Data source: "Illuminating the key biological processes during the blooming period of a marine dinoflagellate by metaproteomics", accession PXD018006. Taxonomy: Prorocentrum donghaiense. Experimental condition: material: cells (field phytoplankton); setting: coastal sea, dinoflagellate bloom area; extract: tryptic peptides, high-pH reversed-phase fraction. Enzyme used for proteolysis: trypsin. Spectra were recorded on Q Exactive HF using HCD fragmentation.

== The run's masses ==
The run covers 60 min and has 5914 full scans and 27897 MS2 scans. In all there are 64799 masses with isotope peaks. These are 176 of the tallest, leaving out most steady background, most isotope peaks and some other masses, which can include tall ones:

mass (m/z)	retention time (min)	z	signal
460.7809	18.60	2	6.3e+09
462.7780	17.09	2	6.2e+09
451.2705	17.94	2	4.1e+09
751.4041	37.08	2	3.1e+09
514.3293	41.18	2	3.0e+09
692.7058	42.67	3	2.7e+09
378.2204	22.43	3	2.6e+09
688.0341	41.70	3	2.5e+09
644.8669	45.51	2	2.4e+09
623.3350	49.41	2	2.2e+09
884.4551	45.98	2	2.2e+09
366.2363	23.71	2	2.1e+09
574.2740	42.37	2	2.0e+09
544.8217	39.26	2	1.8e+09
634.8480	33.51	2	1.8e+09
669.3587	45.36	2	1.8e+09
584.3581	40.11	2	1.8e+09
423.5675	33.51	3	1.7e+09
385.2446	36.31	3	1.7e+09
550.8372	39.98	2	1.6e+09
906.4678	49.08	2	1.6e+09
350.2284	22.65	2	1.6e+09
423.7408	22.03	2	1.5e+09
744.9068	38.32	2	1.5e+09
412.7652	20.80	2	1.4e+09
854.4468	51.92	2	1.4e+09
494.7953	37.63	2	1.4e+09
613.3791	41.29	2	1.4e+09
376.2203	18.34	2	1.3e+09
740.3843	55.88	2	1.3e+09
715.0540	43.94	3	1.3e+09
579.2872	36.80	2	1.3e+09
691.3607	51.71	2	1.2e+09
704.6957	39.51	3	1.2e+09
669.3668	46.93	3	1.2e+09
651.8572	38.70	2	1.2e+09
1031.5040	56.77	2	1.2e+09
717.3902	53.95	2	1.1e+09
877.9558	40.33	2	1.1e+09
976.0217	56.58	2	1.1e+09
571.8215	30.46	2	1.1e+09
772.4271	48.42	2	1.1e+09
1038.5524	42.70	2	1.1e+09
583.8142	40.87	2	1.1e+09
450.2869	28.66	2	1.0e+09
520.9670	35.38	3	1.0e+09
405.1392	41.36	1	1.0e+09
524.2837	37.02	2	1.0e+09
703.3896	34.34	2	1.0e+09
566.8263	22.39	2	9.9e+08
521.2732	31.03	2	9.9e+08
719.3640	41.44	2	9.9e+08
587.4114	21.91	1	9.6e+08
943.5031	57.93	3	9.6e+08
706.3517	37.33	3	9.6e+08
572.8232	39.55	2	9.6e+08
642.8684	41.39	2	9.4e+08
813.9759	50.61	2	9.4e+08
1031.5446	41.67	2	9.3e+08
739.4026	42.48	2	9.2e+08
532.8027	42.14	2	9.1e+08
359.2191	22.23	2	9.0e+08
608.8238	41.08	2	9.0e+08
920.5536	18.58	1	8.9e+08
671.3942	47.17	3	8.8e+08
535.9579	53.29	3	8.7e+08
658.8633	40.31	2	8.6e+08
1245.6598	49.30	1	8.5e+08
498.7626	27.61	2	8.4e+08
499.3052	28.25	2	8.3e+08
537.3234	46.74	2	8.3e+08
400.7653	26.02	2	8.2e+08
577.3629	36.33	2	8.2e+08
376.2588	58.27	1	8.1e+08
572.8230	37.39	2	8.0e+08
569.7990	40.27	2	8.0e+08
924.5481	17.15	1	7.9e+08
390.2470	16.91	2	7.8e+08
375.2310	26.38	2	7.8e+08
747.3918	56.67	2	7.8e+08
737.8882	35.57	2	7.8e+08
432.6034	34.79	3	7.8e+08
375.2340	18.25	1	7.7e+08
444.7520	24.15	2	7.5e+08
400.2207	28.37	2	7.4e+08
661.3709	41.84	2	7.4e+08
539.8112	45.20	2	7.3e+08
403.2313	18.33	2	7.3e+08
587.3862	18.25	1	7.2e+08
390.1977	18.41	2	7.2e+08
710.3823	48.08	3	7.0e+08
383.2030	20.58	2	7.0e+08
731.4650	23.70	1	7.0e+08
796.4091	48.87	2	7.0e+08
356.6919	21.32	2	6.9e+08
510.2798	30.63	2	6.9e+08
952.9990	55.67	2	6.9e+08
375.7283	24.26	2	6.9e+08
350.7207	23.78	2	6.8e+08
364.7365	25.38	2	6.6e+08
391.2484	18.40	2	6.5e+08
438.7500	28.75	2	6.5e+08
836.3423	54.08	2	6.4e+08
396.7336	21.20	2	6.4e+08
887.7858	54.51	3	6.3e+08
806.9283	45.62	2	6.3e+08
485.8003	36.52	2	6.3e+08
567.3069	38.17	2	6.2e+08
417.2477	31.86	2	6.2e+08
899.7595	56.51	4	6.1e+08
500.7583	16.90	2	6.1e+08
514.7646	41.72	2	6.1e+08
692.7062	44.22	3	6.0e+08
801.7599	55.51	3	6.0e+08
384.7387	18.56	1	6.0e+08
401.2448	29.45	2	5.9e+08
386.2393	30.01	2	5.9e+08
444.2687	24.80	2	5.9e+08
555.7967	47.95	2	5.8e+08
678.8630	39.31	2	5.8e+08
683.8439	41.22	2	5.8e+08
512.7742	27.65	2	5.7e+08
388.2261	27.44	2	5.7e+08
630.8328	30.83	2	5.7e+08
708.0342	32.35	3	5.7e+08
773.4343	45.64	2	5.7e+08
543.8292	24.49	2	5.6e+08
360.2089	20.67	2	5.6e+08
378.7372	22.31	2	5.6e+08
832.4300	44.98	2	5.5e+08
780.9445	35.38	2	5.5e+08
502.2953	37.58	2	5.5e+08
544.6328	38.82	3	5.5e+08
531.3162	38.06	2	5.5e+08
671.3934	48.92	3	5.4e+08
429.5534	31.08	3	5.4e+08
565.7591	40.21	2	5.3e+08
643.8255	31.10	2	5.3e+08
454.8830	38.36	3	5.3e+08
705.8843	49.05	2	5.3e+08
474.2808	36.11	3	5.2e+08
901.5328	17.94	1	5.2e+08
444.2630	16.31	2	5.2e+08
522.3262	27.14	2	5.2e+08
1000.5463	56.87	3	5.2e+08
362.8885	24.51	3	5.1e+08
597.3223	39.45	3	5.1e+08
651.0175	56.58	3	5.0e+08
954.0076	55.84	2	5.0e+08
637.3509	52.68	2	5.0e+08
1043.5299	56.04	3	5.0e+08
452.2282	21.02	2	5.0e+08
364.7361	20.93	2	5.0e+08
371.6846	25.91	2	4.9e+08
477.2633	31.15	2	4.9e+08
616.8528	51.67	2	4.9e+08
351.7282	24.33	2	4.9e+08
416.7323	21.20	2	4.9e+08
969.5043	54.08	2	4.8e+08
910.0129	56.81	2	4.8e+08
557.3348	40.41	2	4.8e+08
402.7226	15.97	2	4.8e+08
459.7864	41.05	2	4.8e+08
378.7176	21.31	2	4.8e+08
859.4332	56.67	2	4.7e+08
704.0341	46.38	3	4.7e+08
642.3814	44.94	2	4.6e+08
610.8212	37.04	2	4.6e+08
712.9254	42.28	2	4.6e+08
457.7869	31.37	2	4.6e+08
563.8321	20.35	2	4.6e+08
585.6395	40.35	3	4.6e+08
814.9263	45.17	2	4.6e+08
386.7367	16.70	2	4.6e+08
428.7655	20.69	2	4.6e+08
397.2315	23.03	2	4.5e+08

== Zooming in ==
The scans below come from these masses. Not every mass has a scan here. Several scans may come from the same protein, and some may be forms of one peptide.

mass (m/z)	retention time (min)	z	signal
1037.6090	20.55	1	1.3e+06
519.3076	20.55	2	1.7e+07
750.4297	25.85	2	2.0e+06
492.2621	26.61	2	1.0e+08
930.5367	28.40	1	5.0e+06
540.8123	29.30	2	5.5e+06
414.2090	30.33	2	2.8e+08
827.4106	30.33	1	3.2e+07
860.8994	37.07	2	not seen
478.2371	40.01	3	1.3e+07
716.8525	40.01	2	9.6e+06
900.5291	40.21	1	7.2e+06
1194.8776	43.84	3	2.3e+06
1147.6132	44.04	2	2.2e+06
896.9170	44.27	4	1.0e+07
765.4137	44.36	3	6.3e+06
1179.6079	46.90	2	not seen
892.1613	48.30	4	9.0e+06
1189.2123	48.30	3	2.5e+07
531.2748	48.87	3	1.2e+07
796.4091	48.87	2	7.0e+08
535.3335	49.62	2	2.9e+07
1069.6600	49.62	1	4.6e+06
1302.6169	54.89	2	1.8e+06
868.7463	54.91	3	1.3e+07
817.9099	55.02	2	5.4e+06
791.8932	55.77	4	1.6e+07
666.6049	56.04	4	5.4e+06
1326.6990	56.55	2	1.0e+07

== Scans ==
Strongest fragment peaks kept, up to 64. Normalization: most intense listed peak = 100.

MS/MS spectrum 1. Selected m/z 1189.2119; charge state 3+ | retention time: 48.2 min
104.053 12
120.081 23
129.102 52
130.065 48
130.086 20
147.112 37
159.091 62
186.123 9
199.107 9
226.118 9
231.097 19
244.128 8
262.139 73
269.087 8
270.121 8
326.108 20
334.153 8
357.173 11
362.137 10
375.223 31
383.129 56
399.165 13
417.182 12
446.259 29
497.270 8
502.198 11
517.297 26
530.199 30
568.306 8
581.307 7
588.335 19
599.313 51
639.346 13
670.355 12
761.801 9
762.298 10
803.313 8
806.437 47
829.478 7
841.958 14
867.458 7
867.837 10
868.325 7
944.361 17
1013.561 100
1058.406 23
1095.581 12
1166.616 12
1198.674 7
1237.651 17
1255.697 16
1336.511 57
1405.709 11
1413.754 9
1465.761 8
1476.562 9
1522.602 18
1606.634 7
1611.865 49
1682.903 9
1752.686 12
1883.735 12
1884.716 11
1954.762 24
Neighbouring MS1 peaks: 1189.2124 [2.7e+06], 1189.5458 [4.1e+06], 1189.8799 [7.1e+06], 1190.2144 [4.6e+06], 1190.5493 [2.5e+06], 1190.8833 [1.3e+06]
Peptide: N(-nh3)NGGGFYNHNMFWTEMAPTGTGGKPSGALAAAIDK
Probability correct: 35%
Close rivals: NN(-nh3)GGGFYNHNMFWTEMAPTGTGGKPSGALAAAIDK, 35%
Source protein: Superoxide dismutase [Fe] (PCOR1329_LOCUS74928, A0ABN9XBY3, Prorocentrum cordatum), if the peptide is right
Peak assignments, assuming the first:
M immonium	104.053
F immonium	120.081
y1-H2O	129.102
y1-NH3	130.086
y1	147.112
W immonium	159.091
int. GK	186.123
int. PT	199.107
int. TE	231.097
y2-H2O	244.128
y2	262.139
b3	269.087
b4	326.108
int. FW	334.153
int. PTGT	357.173
int. TEM	362.137
y3	375.223
b5	383.129
y4	446.259
int. PSGALA	497.270
y5	517.297
b6	530.199
y6	588.335
b13++	761.801
b13++ iso1	762.298
b14-H2O++	803.313
y18++	806.437
y9	829.478
y19++	841.958
b15-H2O++	867.837
b15-NH3++	868.325
b9	944.361
y11	1013.561
b10	1058.406
y13	1198.674
y14	1255.697
b12	1336.511
y16	1413.754
b13	1522.602
y18	1611.865
y19	1682.903
b15	1752.686
b16	1883.735
b17	1954.762

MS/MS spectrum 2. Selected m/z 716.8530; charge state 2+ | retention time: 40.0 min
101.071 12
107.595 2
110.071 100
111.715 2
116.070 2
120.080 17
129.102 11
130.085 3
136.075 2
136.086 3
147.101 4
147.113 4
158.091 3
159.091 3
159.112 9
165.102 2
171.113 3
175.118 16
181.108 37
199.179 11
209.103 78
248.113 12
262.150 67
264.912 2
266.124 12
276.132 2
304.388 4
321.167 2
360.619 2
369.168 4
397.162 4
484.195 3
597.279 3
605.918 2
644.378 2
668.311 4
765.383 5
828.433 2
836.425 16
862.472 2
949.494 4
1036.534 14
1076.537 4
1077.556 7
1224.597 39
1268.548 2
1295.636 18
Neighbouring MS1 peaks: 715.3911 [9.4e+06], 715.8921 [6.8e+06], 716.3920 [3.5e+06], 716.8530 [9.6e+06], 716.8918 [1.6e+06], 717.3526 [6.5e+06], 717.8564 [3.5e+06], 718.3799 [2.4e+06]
Peptide: HAGMSIAGFLADSR
Probability correct: 99%
Close rivals: none in contention
Source protein: Proteasome subunit alpha type (PCOR1329_LOCUS64048, A0ABN9W500, Prorocentrum cordatum)
Peak assignments:
H immonium	110.071
F immonium	120.080
y1-NH3	158.091
y1	175.118
a2	181.108
b2	209.103
b3-H2O	248.113
y2	262.150
b3	266.124
int. AGF	276.132
a4	369.168
b4	397.162
b5	484.195
b6	597.279
b7	668.311
y7	765.383
y8	836.425
y10	1036.534
y12	1224.597
y13	1295.636

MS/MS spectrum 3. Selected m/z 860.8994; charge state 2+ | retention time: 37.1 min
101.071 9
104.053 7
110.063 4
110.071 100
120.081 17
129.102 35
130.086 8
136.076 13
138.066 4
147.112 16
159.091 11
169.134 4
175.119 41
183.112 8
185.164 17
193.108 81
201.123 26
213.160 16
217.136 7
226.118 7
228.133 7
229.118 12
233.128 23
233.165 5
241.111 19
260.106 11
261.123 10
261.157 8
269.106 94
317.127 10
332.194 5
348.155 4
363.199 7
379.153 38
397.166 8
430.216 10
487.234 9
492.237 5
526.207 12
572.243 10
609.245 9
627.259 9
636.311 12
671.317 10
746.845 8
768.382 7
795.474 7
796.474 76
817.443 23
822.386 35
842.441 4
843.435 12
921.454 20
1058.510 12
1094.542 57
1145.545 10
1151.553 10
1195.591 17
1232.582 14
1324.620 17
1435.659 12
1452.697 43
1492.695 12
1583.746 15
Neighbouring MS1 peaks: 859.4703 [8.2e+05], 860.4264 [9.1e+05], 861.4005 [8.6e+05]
Peptide: HMQETPTQYIMWR
Probability correct: 99%
Close rivals: none in contention
Source protein: ABC transporter domain-containing protein (PCOR1329_LOCUS23944, A0ABN9RVK7, Prorocentrum cordatum)
Peak assignments:
Q immonium	101.071
M immonium	104.053
H immonium	110.071
Y immonium	136.076
W immonium	159.091
y1	175.119
a2	241.111
int. MQ	260.106
b2	269.106
b3-H2O	379.153
b3	397.166
y3	492.237
b4	526.207
b5-H2O	609.245
b5	627.259
y5	768.382
y8	1094.542
y9	1195.591
y10	1324.620
y11-NH3	1435.659
y11	1452.697
y12	1583.746

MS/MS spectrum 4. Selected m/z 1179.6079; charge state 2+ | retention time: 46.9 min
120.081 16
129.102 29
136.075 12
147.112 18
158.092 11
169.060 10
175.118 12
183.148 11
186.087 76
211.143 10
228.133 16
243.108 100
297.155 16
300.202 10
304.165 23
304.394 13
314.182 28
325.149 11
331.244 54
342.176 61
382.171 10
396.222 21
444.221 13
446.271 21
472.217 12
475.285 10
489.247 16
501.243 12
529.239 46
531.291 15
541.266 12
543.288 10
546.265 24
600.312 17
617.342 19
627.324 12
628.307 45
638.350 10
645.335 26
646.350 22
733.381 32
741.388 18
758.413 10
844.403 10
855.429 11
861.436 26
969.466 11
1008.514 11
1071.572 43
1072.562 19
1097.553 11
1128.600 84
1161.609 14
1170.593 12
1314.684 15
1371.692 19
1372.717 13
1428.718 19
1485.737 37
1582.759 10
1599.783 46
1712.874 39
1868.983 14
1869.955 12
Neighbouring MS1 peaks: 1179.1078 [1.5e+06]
Peptide: NAGVFGVLNGGGWGPIRSAEDRK with an M+1 precursor
Probability correct: 99%
Close rivals: none in contention
Source protein: Uncharacterized protein (PCOR1329_LOCUS16203, A0ABN9QZ43, Prorocentrum cordatum)
Peak assignments:
F immonium	120.081
y1-H2O	129.102
y1	147.112
a2	158.092
b2-NH3	169.060
int. PI-CO	183.148
b2	186.087
int. PI	211.143
int. LN	228.133
b3	243.108
int. GVF	304.165
a4	314.182
b4-NH3	325.149
b4	342.176
int. RSAE	444.221
b5-NH3	472.217
b5	489.247
b6-NH3	529.239
b6	546.265
y5-H2O	600.312
b7-H2O	627.324
b7-NH3	628.307
b7	645.335
b8-NH3	741.388
b8	758.413
b9-NH3	855.429
b18-H2O++	861.436
b11-NH3	969.466
y19++	1008.514
y9	1071.572
b22-NH3++	1097.553
y10	1128.600
precursor-NH3++	1170.593
y11	1314.684
y12	1371.692
y13	1428.718
y14	1485.737
y15-NH3	1582.759
y15	1599.783
y16	1712.874
y18	1868.983

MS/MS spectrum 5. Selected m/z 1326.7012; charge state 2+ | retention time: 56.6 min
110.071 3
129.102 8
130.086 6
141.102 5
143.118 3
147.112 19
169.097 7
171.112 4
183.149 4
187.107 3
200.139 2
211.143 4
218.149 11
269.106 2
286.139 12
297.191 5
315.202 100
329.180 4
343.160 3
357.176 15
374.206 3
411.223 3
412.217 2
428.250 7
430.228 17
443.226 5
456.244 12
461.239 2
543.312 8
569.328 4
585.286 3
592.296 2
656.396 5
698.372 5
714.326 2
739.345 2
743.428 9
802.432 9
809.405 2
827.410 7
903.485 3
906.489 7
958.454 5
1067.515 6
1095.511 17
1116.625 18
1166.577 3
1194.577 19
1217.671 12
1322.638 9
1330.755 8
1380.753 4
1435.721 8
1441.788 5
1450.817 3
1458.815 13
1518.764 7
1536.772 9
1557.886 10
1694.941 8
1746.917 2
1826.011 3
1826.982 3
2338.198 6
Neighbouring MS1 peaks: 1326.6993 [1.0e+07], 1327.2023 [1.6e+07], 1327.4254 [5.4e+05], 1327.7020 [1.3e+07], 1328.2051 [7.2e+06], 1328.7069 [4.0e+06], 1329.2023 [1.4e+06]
Peptide: GLDAVLEE(me)M(ox)HVQLTPIYGLLDPAK
Probability correct: 25%
Close rivals: none in contention
Source protein: Triosephosphate isomerase (PCOR1329_LOCUS83535, A0ABN9Y8M7, Prorocentrum cordatum), if the peptide is right
Peak assignments:
H immonium	110.071
y1-H2O	129.102
y1-NH3	130.086
int. PA-CO	141.102
a2	143.118
y1	147.112
int. PA	169.097
b2	171.112
int. PI-CO	183.149
y2-H2O	200.139
int. PI	211.143
y2	218.149
b3	286.139
y3-H2O	297.191
y3	315.202
a4	329.180
b4	357.176
int. PIY	374.206
y4-H2O	412.217
a5	428.250
y4	430.228
b5	456.244
y5	543.312
b6	569.328
y6	656.396
b7	698.372
y16++	906.489
b21	2338.198

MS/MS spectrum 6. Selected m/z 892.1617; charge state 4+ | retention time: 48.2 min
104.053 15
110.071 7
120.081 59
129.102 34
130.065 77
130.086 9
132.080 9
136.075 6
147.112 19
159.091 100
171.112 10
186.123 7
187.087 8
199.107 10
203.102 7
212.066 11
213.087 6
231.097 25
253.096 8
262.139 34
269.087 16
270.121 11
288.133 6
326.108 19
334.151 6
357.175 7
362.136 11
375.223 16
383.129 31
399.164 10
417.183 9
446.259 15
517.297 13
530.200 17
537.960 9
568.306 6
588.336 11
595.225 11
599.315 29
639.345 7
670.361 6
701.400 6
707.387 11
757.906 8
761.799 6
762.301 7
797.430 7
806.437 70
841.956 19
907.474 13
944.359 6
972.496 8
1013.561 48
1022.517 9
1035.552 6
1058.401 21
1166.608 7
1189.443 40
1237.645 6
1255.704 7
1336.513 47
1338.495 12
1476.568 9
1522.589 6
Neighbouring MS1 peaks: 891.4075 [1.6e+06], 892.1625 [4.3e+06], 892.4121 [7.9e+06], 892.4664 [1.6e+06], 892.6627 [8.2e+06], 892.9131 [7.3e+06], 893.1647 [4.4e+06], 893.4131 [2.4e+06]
Peptide: N(-nh3)NGGGFYNHNMFWTEMAPTGTGGKPSGALAAAIDK
Probability correct: 25%
Close rivals: NN(-nh3)GGGFYNHNMFWTEMAPTGTGGKPSGALAAAIDK, 25%; NNGGGFYN(-nh3)HNMFWTEMAPTGTGGKPSGALAAAIDK, 10%; NNGGGFYNHN(-nh3)MFWTEMAPTGTGGKPSGALAAAIDK, 5%
Source protein: Superoxide dismutase [Fe] (PCOR1329_LOCUS74928, A0ABN9XBY3, Prorocentrum cordatum), if the peptide is right
Peak assignments, assuming the first:
M immonium	104.053
H immonium	110.071
F immonium	120.081
y1-H2O	129.102
y1-NH3	130.086
Y immonium	136.075
y1	147.112
W immonium	159.091
int. PT-CO	171.112
int. GK	186.123
int. PT	199.107
int. TE-CO	203.102
b2	212.066
int. TE-H2O	213.087
int. TE	231.097
y2	262.139
b3	269.087
int. WT-H2O	270.121
int. WT	288.133
b4	326.108
int. PTGT	357.175
int. TEM	362.136
y3	375.223
b5	383.129
y4	446.259
y5	517.297
b6	530.200
y18+++	537.960
y6	588.336
b11++	595.225
y15-NH3++	670.361
y16++	707.387
y17++	757.906
b13++	761.799
b13++ iso1	762.301
y18-H2O++	797.430
y18++	806.437
y19++	841.956
y20++	907.474
b9	944.359
y11	1013.561
y22++	1022.517
b10	1058.401
b11	1189.443
y14	1255.704
b12	1336.513
b13	1522.589

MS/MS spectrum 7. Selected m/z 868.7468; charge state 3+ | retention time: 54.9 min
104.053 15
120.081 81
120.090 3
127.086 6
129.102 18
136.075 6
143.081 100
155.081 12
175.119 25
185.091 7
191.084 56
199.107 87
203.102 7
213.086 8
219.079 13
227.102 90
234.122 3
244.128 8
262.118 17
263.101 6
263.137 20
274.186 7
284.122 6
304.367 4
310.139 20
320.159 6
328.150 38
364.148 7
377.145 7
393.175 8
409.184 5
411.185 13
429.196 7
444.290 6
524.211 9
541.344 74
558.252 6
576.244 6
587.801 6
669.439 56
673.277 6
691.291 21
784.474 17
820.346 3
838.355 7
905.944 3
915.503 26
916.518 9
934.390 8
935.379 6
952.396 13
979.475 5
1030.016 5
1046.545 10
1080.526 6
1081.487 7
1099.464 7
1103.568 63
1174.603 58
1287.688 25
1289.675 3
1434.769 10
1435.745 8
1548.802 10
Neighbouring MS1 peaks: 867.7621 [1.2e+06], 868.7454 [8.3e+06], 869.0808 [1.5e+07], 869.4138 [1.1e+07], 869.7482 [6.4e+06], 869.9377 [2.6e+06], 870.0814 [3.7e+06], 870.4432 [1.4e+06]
Peptide: SMPETTFDFNFLAGMMDKPGLVR
Probability correct: 99%
Close rivals: none in contention
Source protein: Uncharacterized protein (PCOR1329_LOCUS74737, A0ABN9XDW4, Prorocentrum cordatum)
Peak assignments:
M immonium	104.053
F immonium	120.081
int. PG-CO	127.086
int. PG	155.081
y1	175.119
int. TT-H2O	185.091
a2	191.084
int. PE-CO	199.107
int. TT	203.102
b2	219.079
int. PE	227.102
int. FN-CO	234.122
int. DK	244.128
int. FN	262.118
int. FD	263.101
y2	274.186
int. PET-H2O	310.139
int. PET	328.150
int. TFD	364.148
int. DFN	377.145
int. FNF	409.184
int. PETT	429.196
y4	444.290
int. FDFN	524.211
y5	541.344
y11++	587.801
y6	669.439
int. PETTFD	691.291
y7	784.474
y16++	905.944
y8	915.503
y17++	979.475
y18++	1030.016
y9	1046.545
y19++	1080.526
y10	1103.568
y11	1174.603
y12	1287.688
y13	1434.769
y14	1548.802

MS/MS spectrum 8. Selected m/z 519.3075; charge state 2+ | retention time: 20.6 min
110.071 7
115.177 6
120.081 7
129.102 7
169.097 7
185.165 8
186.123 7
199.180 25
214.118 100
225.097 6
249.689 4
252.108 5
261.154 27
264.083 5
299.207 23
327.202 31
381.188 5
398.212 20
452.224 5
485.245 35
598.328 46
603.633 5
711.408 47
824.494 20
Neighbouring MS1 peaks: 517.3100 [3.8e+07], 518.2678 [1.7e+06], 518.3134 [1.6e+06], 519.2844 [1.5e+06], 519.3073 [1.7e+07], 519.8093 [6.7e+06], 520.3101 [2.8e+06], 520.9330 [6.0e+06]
Peptide: GGVLIISHNK
Probability correct: 99%
Close rivals: none in contention
Source protein: ABC transporter domain-containing protein (PCOR1329_LOCUS23944, A0ABN9RVK7, Prorocentrum cordatum)
Peak assignments:
H immonium	110.071
y1-H2O	129.102
a3	186.123
b3	214.118
int. SH	225.097
int. HN	252.108
y2	261.154
a4	299.207
b4	327.202
y3-NH3	381.188
y3	398.212
int. ISHN	452.224
y4	485.245
y5	598.328
y6	711.408
y7	824.494

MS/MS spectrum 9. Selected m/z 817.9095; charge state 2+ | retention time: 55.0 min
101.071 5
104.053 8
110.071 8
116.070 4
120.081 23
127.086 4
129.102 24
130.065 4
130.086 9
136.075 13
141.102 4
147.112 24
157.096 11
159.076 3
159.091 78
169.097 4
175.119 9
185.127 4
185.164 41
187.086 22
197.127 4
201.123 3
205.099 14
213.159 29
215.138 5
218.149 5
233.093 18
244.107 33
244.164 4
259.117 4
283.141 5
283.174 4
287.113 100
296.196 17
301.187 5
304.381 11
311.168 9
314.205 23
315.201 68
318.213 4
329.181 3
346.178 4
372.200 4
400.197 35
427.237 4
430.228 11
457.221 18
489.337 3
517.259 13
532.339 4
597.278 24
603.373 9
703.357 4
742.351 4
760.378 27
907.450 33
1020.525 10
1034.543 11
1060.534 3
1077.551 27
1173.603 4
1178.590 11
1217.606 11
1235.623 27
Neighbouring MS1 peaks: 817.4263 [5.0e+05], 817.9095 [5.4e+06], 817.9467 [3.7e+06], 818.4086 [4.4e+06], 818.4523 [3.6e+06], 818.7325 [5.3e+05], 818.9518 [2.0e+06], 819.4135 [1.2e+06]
Peptide: (carb)-GWLGTGIFGSVSDPAK
Probability correct: 90%
Close rivals: none in contention
Source protein: Uncharacterized protein (PCOR1329_LOCUS16203, A0ABN9QZ43, Prorocentrum cordatum)
Peak assignments:
F immonium	120.081
y1-H2O	129.102
y1-NH3	130.086
int. PA-CO	141.102
y1	147.112
int. GT	159.076
W immonium	159.091
int. PA	169.097
y2-NH3	201.123
y2	218.149
a2	259.117
b2	287.113
y3	315.201
int. LGTG	329.181
a3	372.200
b3	400.197
y4	430.228
b4	457.221
y5	517.259
b6-H2O	597.278
y7	703.357
y8	760.378
y9	907.450
y10	1020.525
y11-NH3	1060.534
y11	1077.551
y12	1178.590
y13-H2O	1217.606
y13	1235.623

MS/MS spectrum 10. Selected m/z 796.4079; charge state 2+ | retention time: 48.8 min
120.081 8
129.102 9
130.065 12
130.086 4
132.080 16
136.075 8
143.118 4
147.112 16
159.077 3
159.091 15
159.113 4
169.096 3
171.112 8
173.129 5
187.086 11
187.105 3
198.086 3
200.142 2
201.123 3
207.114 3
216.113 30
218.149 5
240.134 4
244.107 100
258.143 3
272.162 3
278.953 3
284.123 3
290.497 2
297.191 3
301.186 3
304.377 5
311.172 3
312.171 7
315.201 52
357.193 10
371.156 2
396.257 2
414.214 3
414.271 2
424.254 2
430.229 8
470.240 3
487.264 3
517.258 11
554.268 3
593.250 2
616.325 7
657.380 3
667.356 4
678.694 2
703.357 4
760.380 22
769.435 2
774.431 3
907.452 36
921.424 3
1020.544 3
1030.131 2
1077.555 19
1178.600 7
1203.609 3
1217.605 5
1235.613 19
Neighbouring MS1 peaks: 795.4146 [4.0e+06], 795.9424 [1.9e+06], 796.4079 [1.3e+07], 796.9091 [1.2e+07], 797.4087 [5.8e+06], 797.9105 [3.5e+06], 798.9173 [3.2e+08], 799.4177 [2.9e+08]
Relative to scan 9, this peptide measures about 43.00 Da lighter. Shared peaks include scan 9's y5, y7, y8, y9, y10, y11, y12 and y13. Moved by the same mass: that scan's b2 to 244.107, b3 to 357.193, b4 to 414.214.
Peptide: GWLGTGIFGSVSDPAK
Probability correct: 99%
Close rivals: none in contention
Source protein: Uncharacterized protein (PCOR1329_LOCUS16203, A0ABN9QZ43, Prorocentrum cordatum)
Peak assignments:
F immonium	120.081
y1-H2O	129.102
y1-NH3	130.086
int. LG-CO	143.118
y1	147.112
int. GT	159.077
W immonium	159.091
int. SV-CO	159.113
int. PA	169.096
int. LG	171.112
int. SV	187.105
y2-NH3	201.123
a2	216.113
y2	218.149
b2	244.107
int. LGT	272.162
int. DPA	284.123
y3-H2O	297.191
y3	315.201
b3	357.193
int. SDPA	371.156
b4	414.214
y4	430.229
y5	517.258
b6-H2O	554.268
y6	616.325
b7-H2O	667.356
y7	703.357
y8	760.380
y9	907.452
y10	1020.544
y11	1077.555
y12	1178.600
y13-H2O	1217.605
y13	1235.613

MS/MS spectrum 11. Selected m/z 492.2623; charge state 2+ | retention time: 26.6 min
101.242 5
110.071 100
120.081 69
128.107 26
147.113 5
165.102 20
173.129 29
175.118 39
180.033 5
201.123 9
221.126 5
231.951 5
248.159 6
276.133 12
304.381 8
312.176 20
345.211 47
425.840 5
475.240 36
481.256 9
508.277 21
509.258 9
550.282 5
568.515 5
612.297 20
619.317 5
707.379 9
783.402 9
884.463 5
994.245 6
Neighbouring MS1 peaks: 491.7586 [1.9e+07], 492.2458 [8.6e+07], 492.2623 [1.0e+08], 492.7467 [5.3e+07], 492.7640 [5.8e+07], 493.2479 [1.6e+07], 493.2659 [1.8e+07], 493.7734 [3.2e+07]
Peptide: VTFQYPTK
Probability correct: 99%
Close rivals: none in contention
Source protein: ABC transporter domain-containing protein (PCOR1329_LOCUS23944, A0ABN9RVK7, Prorocentrum cordatum)
Peak assignments:
F immonium	120.081
y1	147.113
a2	173.129
b2	201.123
y2	248.159
y3	345.211
y4	508.277
y5-NH3	619.317
y6	783.402
y7	884.463

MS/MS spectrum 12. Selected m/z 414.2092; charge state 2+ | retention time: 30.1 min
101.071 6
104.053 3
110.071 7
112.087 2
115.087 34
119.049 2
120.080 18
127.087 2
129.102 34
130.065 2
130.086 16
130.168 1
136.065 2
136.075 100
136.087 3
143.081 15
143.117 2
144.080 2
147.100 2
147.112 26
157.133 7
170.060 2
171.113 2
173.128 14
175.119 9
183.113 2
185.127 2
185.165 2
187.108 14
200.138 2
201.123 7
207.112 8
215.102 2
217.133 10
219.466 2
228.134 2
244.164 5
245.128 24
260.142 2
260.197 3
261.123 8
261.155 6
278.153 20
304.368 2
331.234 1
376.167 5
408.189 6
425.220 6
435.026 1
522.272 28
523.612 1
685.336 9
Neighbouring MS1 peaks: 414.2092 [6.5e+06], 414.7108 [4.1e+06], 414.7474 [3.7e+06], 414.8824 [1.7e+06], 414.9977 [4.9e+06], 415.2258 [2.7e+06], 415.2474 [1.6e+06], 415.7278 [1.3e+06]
Peptide: AAYPFMK
Probability correct: 95%
Close rivals: none in contention
Source protein: Chloroplast soluble peridinin-chlorophyll a-binding protein (PCOR1329_LOCUS24243, A0ABN9RW84, Prorocentrum cordatum)
Peak assignments:
M immonium	104.053
a2	115.087
F immonium	120.080
y1-H2O	129.102
y1-NH3	130.086
Y immonium	136.075
b2	143.081
y1	147.112
int. PF-CO	217.133
int. PF	245.128
y2-H2O	260.142
y2-NH3	261.123
y2	278.153
int. PFM	376.167
y3-NH3	408.189
y3	425.220
y4	522.272
y5	685.336

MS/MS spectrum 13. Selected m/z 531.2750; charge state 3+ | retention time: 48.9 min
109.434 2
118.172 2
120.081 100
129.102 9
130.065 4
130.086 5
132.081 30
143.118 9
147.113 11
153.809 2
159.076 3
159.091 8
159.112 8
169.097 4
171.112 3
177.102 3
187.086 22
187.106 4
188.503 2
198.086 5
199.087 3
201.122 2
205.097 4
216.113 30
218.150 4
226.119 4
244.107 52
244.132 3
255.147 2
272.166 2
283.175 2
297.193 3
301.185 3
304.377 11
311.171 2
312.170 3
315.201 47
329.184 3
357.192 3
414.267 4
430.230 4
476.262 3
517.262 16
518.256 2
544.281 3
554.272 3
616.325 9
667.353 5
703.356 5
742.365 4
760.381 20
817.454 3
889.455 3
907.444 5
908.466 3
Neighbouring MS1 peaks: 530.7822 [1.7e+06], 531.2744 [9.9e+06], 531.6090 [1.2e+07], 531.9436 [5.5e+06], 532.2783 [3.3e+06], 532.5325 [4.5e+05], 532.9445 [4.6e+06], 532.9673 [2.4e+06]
The same neutral mass as scan 10, at another charge and at about the same time. The peaks in common include that scan's y2, y3, y4, y5, y6, y7, y8 and y9.
Peptide: GWLGTGIFGSVSDPAK
Probability correct: 99%
Close rivals: none in contention
Source protein: Uncharacterized protein (PCOR1329_LOCUS16203, A0ABN9QZ43, Prorocentrum cordatum)
Peak assignments:
F immonium	120.081
y1-H2O	129.102
y1-NH3	130.086
int. LG-CO	143.118
y1	147.113
int. GT	159.076
W immonium	159.091
int. SV-CO	159.112
int. PA	169.097
int. LG	171.112
int. FG-CO	177.102
int. SV	187.106
y2-NH3	201.122
int. FG	205.097
a2	216.113
y2	218.150
b2	244.107
y3-H2O	297.193
y3	315.201
b3	357.192
y4	430.230
y5	517.262
b6-H2O	554.272
y6	616.325
b7-H2O	667.353
y7	703.356
y8-H2O	742.365
y8	760.381
b9	889.455
y9	907.444

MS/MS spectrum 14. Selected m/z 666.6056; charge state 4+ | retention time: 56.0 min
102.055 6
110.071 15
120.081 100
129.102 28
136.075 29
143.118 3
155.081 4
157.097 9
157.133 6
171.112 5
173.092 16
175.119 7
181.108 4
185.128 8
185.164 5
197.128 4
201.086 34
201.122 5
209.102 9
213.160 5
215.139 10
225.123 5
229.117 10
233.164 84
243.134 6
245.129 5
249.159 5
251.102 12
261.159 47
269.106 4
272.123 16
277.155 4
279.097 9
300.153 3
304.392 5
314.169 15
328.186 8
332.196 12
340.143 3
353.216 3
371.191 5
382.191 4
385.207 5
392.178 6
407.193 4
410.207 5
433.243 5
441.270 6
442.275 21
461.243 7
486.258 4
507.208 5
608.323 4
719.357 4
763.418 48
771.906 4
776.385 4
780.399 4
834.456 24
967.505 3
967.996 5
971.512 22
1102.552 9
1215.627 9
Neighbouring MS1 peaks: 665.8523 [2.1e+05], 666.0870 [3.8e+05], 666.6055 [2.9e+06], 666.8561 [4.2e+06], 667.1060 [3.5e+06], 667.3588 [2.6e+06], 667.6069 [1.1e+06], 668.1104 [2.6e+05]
Peptide: none found

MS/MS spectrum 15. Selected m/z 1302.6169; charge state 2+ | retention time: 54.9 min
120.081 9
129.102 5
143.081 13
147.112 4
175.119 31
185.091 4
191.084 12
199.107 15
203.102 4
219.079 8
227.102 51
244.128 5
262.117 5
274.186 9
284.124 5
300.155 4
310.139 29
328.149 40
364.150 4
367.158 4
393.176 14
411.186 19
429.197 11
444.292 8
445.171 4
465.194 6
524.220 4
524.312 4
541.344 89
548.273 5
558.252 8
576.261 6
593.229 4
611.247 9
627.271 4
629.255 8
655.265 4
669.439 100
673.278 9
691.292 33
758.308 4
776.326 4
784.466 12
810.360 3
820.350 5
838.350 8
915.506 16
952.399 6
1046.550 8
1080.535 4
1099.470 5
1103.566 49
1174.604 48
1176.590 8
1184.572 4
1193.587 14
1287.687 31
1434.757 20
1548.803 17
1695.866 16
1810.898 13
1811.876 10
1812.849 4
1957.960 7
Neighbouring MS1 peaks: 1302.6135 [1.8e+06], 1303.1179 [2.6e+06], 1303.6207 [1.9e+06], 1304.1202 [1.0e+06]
Same neutral mass as scan 7, at another charge and at about the same time. Shared peaks include scan 7's y8, y9, y10, y11, y12, y13, y14 and y19++.
Peptide: SMPETTFDFNFLAGMMDKPGLVR
Probability correct: 99%
Close rivals: none in contention
Source protein: Uncharacterized protein (PCOR1329_LOCUS74737, A0ABN9XDW4, Prorocentrum cordatum)
Peak assignments:
F immonium	120.081
y1	175.119
int. TT-H2O	185.091
a2	191.084
int. PE-CO	199.107
int. TT	203.102
b2	219.079
int. PE	227.102
int. DK	244.128
int. FN	262.117
y2	274.186
int. PET-H2O	310.139
int. PET	328.149
int. TFD	364.150
int. PETT	429.197
y4	444.292
b4	445.171
int. TTFD	465.194
y5	541.344
int. PETTF	576.261
b6-H2O	629.255
y6	669.439
int. PETTFD	691.292
b7-H2O	776.326
y7	784.466
y8	915.506
y9	1046.550
y19++	1080.535
y10	1103.566
y11	1174.604
y21-H2O++	1184.572
y21++	1193.587
y12	1287.687
y13	1434.757
y14	1548.803
y15	1695.866
y16	1810.898
y17	1957.960

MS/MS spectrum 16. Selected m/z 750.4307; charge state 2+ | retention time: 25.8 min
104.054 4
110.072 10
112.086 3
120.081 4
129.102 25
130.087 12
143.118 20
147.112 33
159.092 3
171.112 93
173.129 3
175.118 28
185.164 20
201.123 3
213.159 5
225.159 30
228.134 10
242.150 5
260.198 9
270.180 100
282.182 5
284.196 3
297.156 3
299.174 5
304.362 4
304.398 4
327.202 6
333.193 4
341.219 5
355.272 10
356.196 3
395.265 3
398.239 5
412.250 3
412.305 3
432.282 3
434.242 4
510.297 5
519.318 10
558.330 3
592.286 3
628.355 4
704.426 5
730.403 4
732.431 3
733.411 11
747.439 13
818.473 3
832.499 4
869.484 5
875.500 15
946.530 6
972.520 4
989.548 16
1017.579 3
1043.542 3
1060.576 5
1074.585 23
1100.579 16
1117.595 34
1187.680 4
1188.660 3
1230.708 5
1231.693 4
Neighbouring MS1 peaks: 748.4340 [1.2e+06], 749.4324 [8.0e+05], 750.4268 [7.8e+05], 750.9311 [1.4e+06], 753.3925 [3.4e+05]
Peptide: VAVIGANGAGK(carb)STAIK
Probability correct: 90%
Close rivals: none in contention
Source protein: ABC transporter domain-containing protein (PCOR1329_LOCUS23944, A0ABN9RVK7, Prorocentrum cordatum)
Peak assignments:
y1-H2O	129.102
y1-NH3	130.087
a2	143.118
y1	147.112
b2	171.112
int. VI-CO	185.164
int. VI	213.159
int. IGA	242.150
y2	260.198
b3	270.180
int. AVI	284.196
int. AVIG	341.219
int. IGAN	356.196
y4	432.282
y5	519.318
y7-NH3	730.403
y7	747.439
y8	818.473
y9	875.500
y10-NH3	972.520
y10	989.548
y11-NH3	1043.542
y11	1060.576
y12-NH3	1100.579
y12	1117.595

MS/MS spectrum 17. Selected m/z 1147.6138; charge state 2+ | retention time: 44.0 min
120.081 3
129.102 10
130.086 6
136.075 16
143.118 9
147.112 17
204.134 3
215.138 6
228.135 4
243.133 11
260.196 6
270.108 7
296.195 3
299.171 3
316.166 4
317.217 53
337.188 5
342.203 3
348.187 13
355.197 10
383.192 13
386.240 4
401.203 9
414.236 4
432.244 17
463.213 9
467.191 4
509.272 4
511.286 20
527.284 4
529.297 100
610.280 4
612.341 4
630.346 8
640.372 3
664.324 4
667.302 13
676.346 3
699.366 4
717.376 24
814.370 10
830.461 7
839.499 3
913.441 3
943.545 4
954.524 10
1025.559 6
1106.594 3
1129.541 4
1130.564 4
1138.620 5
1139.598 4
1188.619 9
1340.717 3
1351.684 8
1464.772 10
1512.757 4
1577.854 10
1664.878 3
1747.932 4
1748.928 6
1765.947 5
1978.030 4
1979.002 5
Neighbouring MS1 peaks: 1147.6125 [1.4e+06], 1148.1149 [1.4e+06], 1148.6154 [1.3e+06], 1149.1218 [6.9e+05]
Peptide: ELVQGLK(me)GDAYYLISTPDGIK
Probability correct: 90%
Close rivals: none in contention
Source protein: plastoquinol--plastocyanin reductase (PCOR1329_LOCUS63787, A0ABN9W3R8, Prorocentrum cordatum)
Peak assignments:
y1-H2O	129.102
y1-NH3	130.086
Y immonium	136.075
y1	147.112
a2	215.138
int. VQ	228.135
b2	243.133
y2	260.196
int. PDG	270.108
int. QGL	299.171
y3	317.217
b3	342.203
int. PDGI	383.192
y4-H2O	414.236
y4	432.244
b5-H2O	509.272
y5-H2O	511.286
b5	527.284
y5	529.297
y6	630.346
b12++	676.346
y7-H2O	699.366
y7	717.376
y8	830.461
b8	839.499
y9	943.545
b9	954.524
b10	1025.559
precursor-H2O++	1138.620
b11	1188.619
y12	1340.717
b12	1351.684
b13	1464.772
y14	1512.757
b14	1577.854
b15	1664.878
b16-H2O	1747.932
b16-H2O iso1	1748.928
b16	1765.947

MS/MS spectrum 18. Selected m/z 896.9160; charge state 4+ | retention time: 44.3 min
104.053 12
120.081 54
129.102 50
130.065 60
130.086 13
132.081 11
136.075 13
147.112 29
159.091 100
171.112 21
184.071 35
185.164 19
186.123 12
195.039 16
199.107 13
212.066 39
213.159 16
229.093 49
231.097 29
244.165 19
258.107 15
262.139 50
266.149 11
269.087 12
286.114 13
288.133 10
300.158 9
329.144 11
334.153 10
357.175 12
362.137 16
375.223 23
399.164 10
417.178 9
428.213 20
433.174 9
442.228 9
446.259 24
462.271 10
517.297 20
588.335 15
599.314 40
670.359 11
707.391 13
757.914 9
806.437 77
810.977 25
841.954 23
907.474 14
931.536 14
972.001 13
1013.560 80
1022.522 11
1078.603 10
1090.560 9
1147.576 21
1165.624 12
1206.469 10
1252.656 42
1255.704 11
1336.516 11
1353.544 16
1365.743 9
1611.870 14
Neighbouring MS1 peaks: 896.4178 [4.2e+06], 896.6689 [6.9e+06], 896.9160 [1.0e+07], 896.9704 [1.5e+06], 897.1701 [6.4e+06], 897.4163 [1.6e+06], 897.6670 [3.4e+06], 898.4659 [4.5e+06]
Peptide: NNGGGFYNHNMFWTEMAPTGTGGKPSGALAAAIDK with an M+2 precursor
Probability correct: 95%
Close rivals: none in contention
Source protein: Superoxide dismutase [Fe] (PCOR1329_LOCUS74928, A0ABN9XBY3, Prorocentrum cordatum)
Peak assignments:
M immonium	104.053
F immonium	120.081
y1-H2O	129.102
y1-NH3	130.086
Y immonium	136.075
y1	147.112
W immonium	159.091
int. PT-CO	171.112
int. GK	186.123
int. PT	199.107
b2-NH3	212.066
b2	229.093
int. TE	231.097
y2	262.139
b3-NH3	269.087
b3	286.114
int. WT	288.133
int. FW	334.153
int. PTGT	357.175
int. TEM	362.137
y3	375.223
int. WTE-H2O	399.164
int. WTE	417.178
int. TEMA	433.174
y4	446.259
y5	517.297
y6	588.335
y15-NH3++	670.359
y16++	707.391
y17++	757.914
y18++	806.437
y19++	841.954
y20++	907.474
y21++	972.001
y11	1013.560
y22++	1022.522
b11	1206.469
y14	1255.704
b12-NH3	1336.516
b12	1353.544
y18	1611.870

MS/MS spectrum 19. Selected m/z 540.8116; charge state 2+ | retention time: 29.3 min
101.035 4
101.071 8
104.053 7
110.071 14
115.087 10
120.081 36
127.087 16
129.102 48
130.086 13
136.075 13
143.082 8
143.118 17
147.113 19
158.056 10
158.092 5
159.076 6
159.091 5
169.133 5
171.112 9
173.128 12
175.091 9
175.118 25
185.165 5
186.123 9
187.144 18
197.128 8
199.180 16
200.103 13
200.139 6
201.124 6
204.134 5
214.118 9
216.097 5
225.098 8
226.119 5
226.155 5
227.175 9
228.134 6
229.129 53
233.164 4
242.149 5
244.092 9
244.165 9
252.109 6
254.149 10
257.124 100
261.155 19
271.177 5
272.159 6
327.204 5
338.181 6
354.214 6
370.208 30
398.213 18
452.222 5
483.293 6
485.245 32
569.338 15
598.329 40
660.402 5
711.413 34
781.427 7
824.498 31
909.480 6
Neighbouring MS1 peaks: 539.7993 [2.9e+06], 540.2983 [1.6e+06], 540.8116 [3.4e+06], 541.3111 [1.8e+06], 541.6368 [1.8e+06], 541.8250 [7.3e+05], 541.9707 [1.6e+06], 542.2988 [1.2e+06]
Against scan 8, the neutral mass is about 43.01 Da heavier. Shared peaks include that scan's y2, y3, y4, y5, y6 and y7. Moved by the same mass: scan 8's b3 to 257.124, b4 to 370.208.
Peptide: (carb)-GGVLIISHNK
Probability correct: 85%
Close rivals: none in contention
Source protein: ABC transporter domain-containing protein (PCOR1329_LOCUS23944, A0ABN9RVK7, Prorocentrum cordatum)
Peak assignments:
b1	101.035
H immonium	110.071
y1-H2O	129.102
y1-NH3	130.086
y1	147.113
b2	158.056
int. IS-CO	173.128
int. LI-CO	199.180
int. IS	201.124
int. SH	225.098
int. LI	227.175
a3	229.129
int. HN	252.109
b3	257.124
y2	261.155
int. ISH	338.181
b4	370.208
y3	398.213
int. ISHN	452.222
b5	483.293
y4	485.245
y5	598.329
y6	711.413
y7	824.498

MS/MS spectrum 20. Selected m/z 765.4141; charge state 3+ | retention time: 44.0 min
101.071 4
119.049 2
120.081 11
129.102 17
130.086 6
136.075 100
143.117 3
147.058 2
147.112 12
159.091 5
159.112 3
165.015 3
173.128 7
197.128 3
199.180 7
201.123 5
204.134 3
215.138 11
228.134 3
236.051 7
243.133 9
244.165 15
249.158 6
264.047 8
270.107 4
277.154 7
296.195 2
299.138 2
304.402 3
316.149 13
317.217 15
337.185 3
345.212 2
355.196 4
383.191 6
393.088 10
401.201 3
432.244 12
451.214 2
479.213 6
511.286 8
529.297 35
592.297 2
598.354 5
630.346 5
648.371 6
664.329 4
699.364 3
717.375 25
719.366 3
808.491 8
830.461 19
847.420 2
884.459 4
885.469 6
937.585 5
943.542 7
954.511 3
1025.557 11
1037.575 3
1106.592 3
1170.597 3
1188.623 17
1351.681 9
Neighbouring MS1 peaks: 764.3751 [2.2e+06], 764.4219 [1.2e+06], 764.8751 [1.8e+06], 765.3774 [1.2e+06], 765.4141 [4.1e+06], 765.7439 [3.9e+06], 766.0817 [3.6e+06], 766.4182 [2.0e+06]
The same neutral mass as scan 17, in a different charge state and at about the same time. A modification may sit on another residue here, which would move the fragments between the two sites. The peaks in common include that scan's y1, y3, y4, y5, y6, y7, y8 and y9.
Peptide: ELVQGLKGD(me)AYYLISTPDGIK
Probability correct: 60%
Close rivals: ELVQGLK(me)GDAYYLISTPDGIK, 25%
Source protein: plastoquinol--plastocyanin reductase (PCOR1329_LOCUS63787, A0ABN9W3R8, Prorocentrum cordatum)
Peak assignments, assuming the first:
Q immonium	101.071
y1-H2O	129.102
y1-NH3	130.086
Y immonium	136.075
y1	147.112
y3++	159.112
int. IS-CO	173.128
int. IS	201.123
a2	215.138
int. VQ	228.134
b2	243.133
int. YL-CO	249.158
int. PDG	270.107
int. YL	277.154
y3	317.217
int. PDGI	383.191
y4	432.244
y5-H2O	511.286
y5	529.297
y6	630.346
y7-H2O	699.364
y7	717.375
y8	830.461
y9	943.542
b9	954.511
b10	1025.557
y10	1106.592
b11-H2O	1170.597
b11	1188.623
b12	1351.681

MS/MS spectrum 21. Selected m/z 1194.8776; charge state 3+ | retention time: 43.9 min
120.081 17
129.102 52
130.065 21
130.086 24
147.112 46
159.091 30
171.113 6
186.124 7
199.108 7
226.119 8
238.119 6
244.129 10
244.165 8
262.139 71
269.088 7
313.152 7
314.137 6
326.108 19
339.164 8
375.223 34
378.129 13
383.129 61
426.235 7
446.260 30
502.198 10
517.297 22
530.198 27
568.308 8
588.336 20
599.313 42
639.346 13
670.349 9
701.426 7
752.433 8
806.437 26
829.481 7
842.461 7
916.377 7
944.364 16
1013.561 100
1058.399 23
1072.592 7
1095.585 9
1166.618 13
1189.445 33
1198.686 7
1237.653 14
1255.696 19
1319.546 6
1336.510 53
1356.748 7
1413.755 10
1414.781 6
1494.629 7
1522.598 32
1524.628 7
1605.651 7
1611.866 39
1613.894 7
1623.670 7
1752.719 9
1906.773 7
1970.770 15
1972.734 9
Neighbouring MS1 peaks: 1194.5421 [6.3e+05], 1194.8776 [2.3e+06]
Peptide: NNGGGFYNHNMFWTEMAPTGTGGKPSGALAAAIDK
Probability correct: 90%
Close rivals: none in contention
Source protein: Superoxide dismutase [Fe] (PCOR1329_LOCUS74928, A0ABN9XBY3, Prorocentrum cordatum)
Peak assignments:
F immonium	120.081
y1-H2O	129.102
y1-NH3	130.086
y1	147.112
W immonium	159.091
int. PT-CO	171.113
int. GK	186.124
int. PT	199.108
y2-H2O	244.129
y2	262.139
b3-NH3	269.088
int. PSGA	313.152
b4-NH3	326.108
y3	375.223
b5-NH3	383.129
int. PSGAL	426.235
y4	446.260
y5	517.297
b6-NH3	530.198
y6	588.336
y18++	806.437
y9	829.481
b9-NH3	944.364
y11	1013.561
b10-NH3	1058.399
b11-NH3	1189.445
y13	1198.686
y14	1255.696
b12-NH3	1336.510
y15	1356.748
y16	1413.755
b13-NH3	1522.598
y18	1611.866

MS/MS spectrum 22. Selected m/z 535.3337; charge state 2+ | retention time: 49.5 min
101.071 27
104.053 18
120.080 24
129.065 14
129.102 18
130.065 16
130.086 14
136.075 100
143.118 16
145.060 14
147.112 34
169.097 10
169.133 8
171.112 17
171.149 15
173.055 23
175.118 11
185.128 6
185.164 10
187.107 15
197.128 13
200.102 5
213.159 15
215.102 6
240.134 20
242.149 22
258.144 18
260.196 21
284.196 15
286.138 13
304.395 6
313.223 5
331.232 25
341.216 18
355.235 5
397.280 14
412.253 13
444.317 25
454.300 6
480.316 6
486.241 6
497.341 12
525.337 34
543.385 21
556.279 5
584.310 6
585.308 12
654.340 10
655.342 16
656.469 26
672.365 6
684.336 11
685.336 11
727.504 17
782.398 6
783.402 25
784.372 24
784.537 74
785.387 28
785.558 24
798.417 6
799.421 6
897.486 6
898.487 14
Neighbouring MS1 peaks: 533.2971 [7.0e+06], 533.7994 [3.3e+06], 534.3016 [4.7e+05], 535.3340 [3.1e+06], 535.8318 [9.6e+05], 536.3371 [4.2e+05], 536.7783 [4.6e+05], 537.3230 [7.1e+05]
Peptide: N(deam)GLGALVLAIK
Probability correct: 98%
Close rivals: none in contention
Source protein: ABC transporter domain-containing protein (PCOR1329_LOCUS23944, A0ABN9RVK7, Prorocentrum cordatum)
Peak assignments:
y1-H2O	129.102
y1-NH3	130.086
a2	145.060
y1	147.112
b2	173.055
int. LGA	242.149
a3	258.144
y2	260.196
int. ALV	284.196
b3	286.138
y3-H2O	313.223
y3	331.232
int. GALV	341.216
int. LGAL	355.235
int. ALVL	397.280
y4	444.317
y5	543.385
y6	656.469
y7	727.504

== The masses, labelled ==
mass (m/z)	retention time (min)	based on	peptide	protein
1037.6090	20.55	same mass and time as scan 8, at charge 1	GGVLIISHNK	ABC transporter domain-containing protein (A0ABN9RVK7)
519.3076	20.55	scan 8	GGVLIISHNK	ABC transporter domain-containing protein (A0ABN9RVK7)
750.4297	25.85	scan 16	VAVIGANGAGK(carb)STAIK	ABC transporter domain-containing protein (A0ABN9RVK7)
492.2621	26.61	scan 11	VTFQYPTK	ABC transporter domain-containing protein (A0ABN9RVK7)
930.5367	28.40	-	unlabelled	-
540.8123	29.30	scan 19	(carb)-GGVLIISHNK	ABC transporter domain-containing protein (A0ABN9RVK7)
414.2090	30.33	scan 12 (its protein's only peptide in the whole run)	AAYPFMK	Chloroplast soluble peridinin-chlorophyll a-binding protein (A0ABN9RW84) (rests on one peptide)
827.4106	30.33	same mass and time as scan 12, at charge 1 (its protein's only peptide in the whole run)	AAYPFMK	Chloroplast soluble peridinin-chlorophyll a-binding protein (A0ABN9RW84) (rests on one peptide)
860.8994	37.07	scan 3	HMQETPTQYIMWR	ABC transporter domain-containing protein (A0ABN9RVK7)
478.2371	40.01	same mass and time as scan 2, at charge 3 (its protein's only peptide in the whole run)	HAGMSIAGFLADSR	Proteasome subunit alpha type (A0ABN9W500) (rests on one peptide)
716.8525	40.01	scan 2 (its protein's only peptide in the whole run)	HAGMSIAGFLADSR	Proteasome subunit alpha type (A0ABN9W500) (rests on one peptide)
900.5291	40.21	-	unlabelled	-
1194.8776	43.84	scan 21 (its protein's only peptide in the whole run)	NNGGGFYNHNMFWTEMAPTGTGGKPSGALAAAIDK	Superoxide dismutase [Fe] (A0ABN9XBY3) (rests on one peptide)
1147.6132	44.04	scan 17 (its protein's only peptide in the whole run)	ELVQGLK(me)GDAYYLISTPDGIK	plastoquinol--plastocyanin reductase (A0ABN9W3R8) (rests on one peptide)
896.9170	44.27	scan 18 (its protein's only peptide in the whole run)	NNGGGFYNHNMFWTEMAPTGTGGKPSGALAAAIDK with an M+2 precursor	Superoxide dismutase [Fe] (A0ABN9XBY3) (rests on one peptide)
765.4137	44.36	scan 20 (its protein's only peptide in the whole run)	ELVQGLKGD(me)AYYLISTPDGIK (site uncertain)	plastoquinol--plastocyanin reductase (A0ABN9W3R8) (rests on one peptide)
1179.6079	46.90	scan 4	NAGVFGVLNGGGWGPIRSAEDRK with an M+1 precursor	Uncharacterized protein (A0ABN9QZ43)
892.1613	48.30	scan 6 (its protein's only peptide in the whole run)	N(-nh3)NGGGFYNHNMFWTEMAPTGTGGKPSGALAAAIDK (only a guess)	Superoxide dismutase [Fe] (A0ABN9XBY3), if the peptide is right (rests on one peptide)
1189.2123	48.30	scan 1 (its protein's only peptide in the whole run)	N(-nh3)NGGGFYNHNMFWTEMAPTGTGGKPSGALAAAIDK (only a guess)	Superoxide dismutase [Fe] (A0ABN9XBY3), if the peptide is right (rests on one peptide)
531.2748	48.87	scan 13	GWLGTGIFGSVSDPAK	Uncharacterized protein (A0ABN9QZ43)
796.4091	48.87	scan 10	GWLGTGIFGSVSDPAK	Uncharacterized protein (A0ABN9QZ43)
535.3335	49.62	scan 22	N(deam)GLGALVLAIK	ABC transporter domain-containing protein (A0ABN9RVK7)
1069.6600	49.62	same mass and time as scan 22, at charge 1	N(deam)GLGALVLAIK	ABC transporter domain-containing protein (A0ABN9RVK7)
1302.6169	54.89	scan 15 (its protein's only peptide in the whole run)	SMPETTFDFNFLAGMMDKPGLVR	Uncharacterized protein (A0ABN9XDW4) (rests on one peptide)
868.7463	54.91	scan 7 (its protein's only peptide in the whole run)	SMPETTFDFNFLAGMMDKPGLVR	Uncharacterized protein (A0ABN9XDW4) (rests on one peptide)
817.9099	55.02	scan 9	(carb)-GWLGTGIFGSVSDPAK	Uncharacterized protein (A0ABN9QZ43)
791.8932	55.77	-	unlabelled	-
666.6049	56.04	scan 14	unlabelled	-
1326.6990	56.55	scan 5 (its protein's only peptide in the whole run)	GLDAVLEE(me)M(ox)HVQLTPIYGLLDPAK (only a guess)	Triosephosphate isomerase (A0ABN9Y8M7), if the peptide is right (rests on one peptide)

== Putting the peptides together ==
- Scans 3, 8, 11, 16, 19 and 22: 5 peptides of ABC transporter domain-containing protein (PCOR1329_LOCUS23944, A0ABN9RVK7, Prorocentrum cordatum). These scans cover residues 643-650, 668-683, 718-730, 915-925 and 929-938 of its 1042 residues.
- Scans 4, 9, 10 and 13: 2 peptides of Uncharacterized protein (PCOR1329_LOCUS16203, A0ABN9QZ43, Prorocentrum cordatum). These scans cover residues 914-936 and 1094-1109 of its 1681 residues.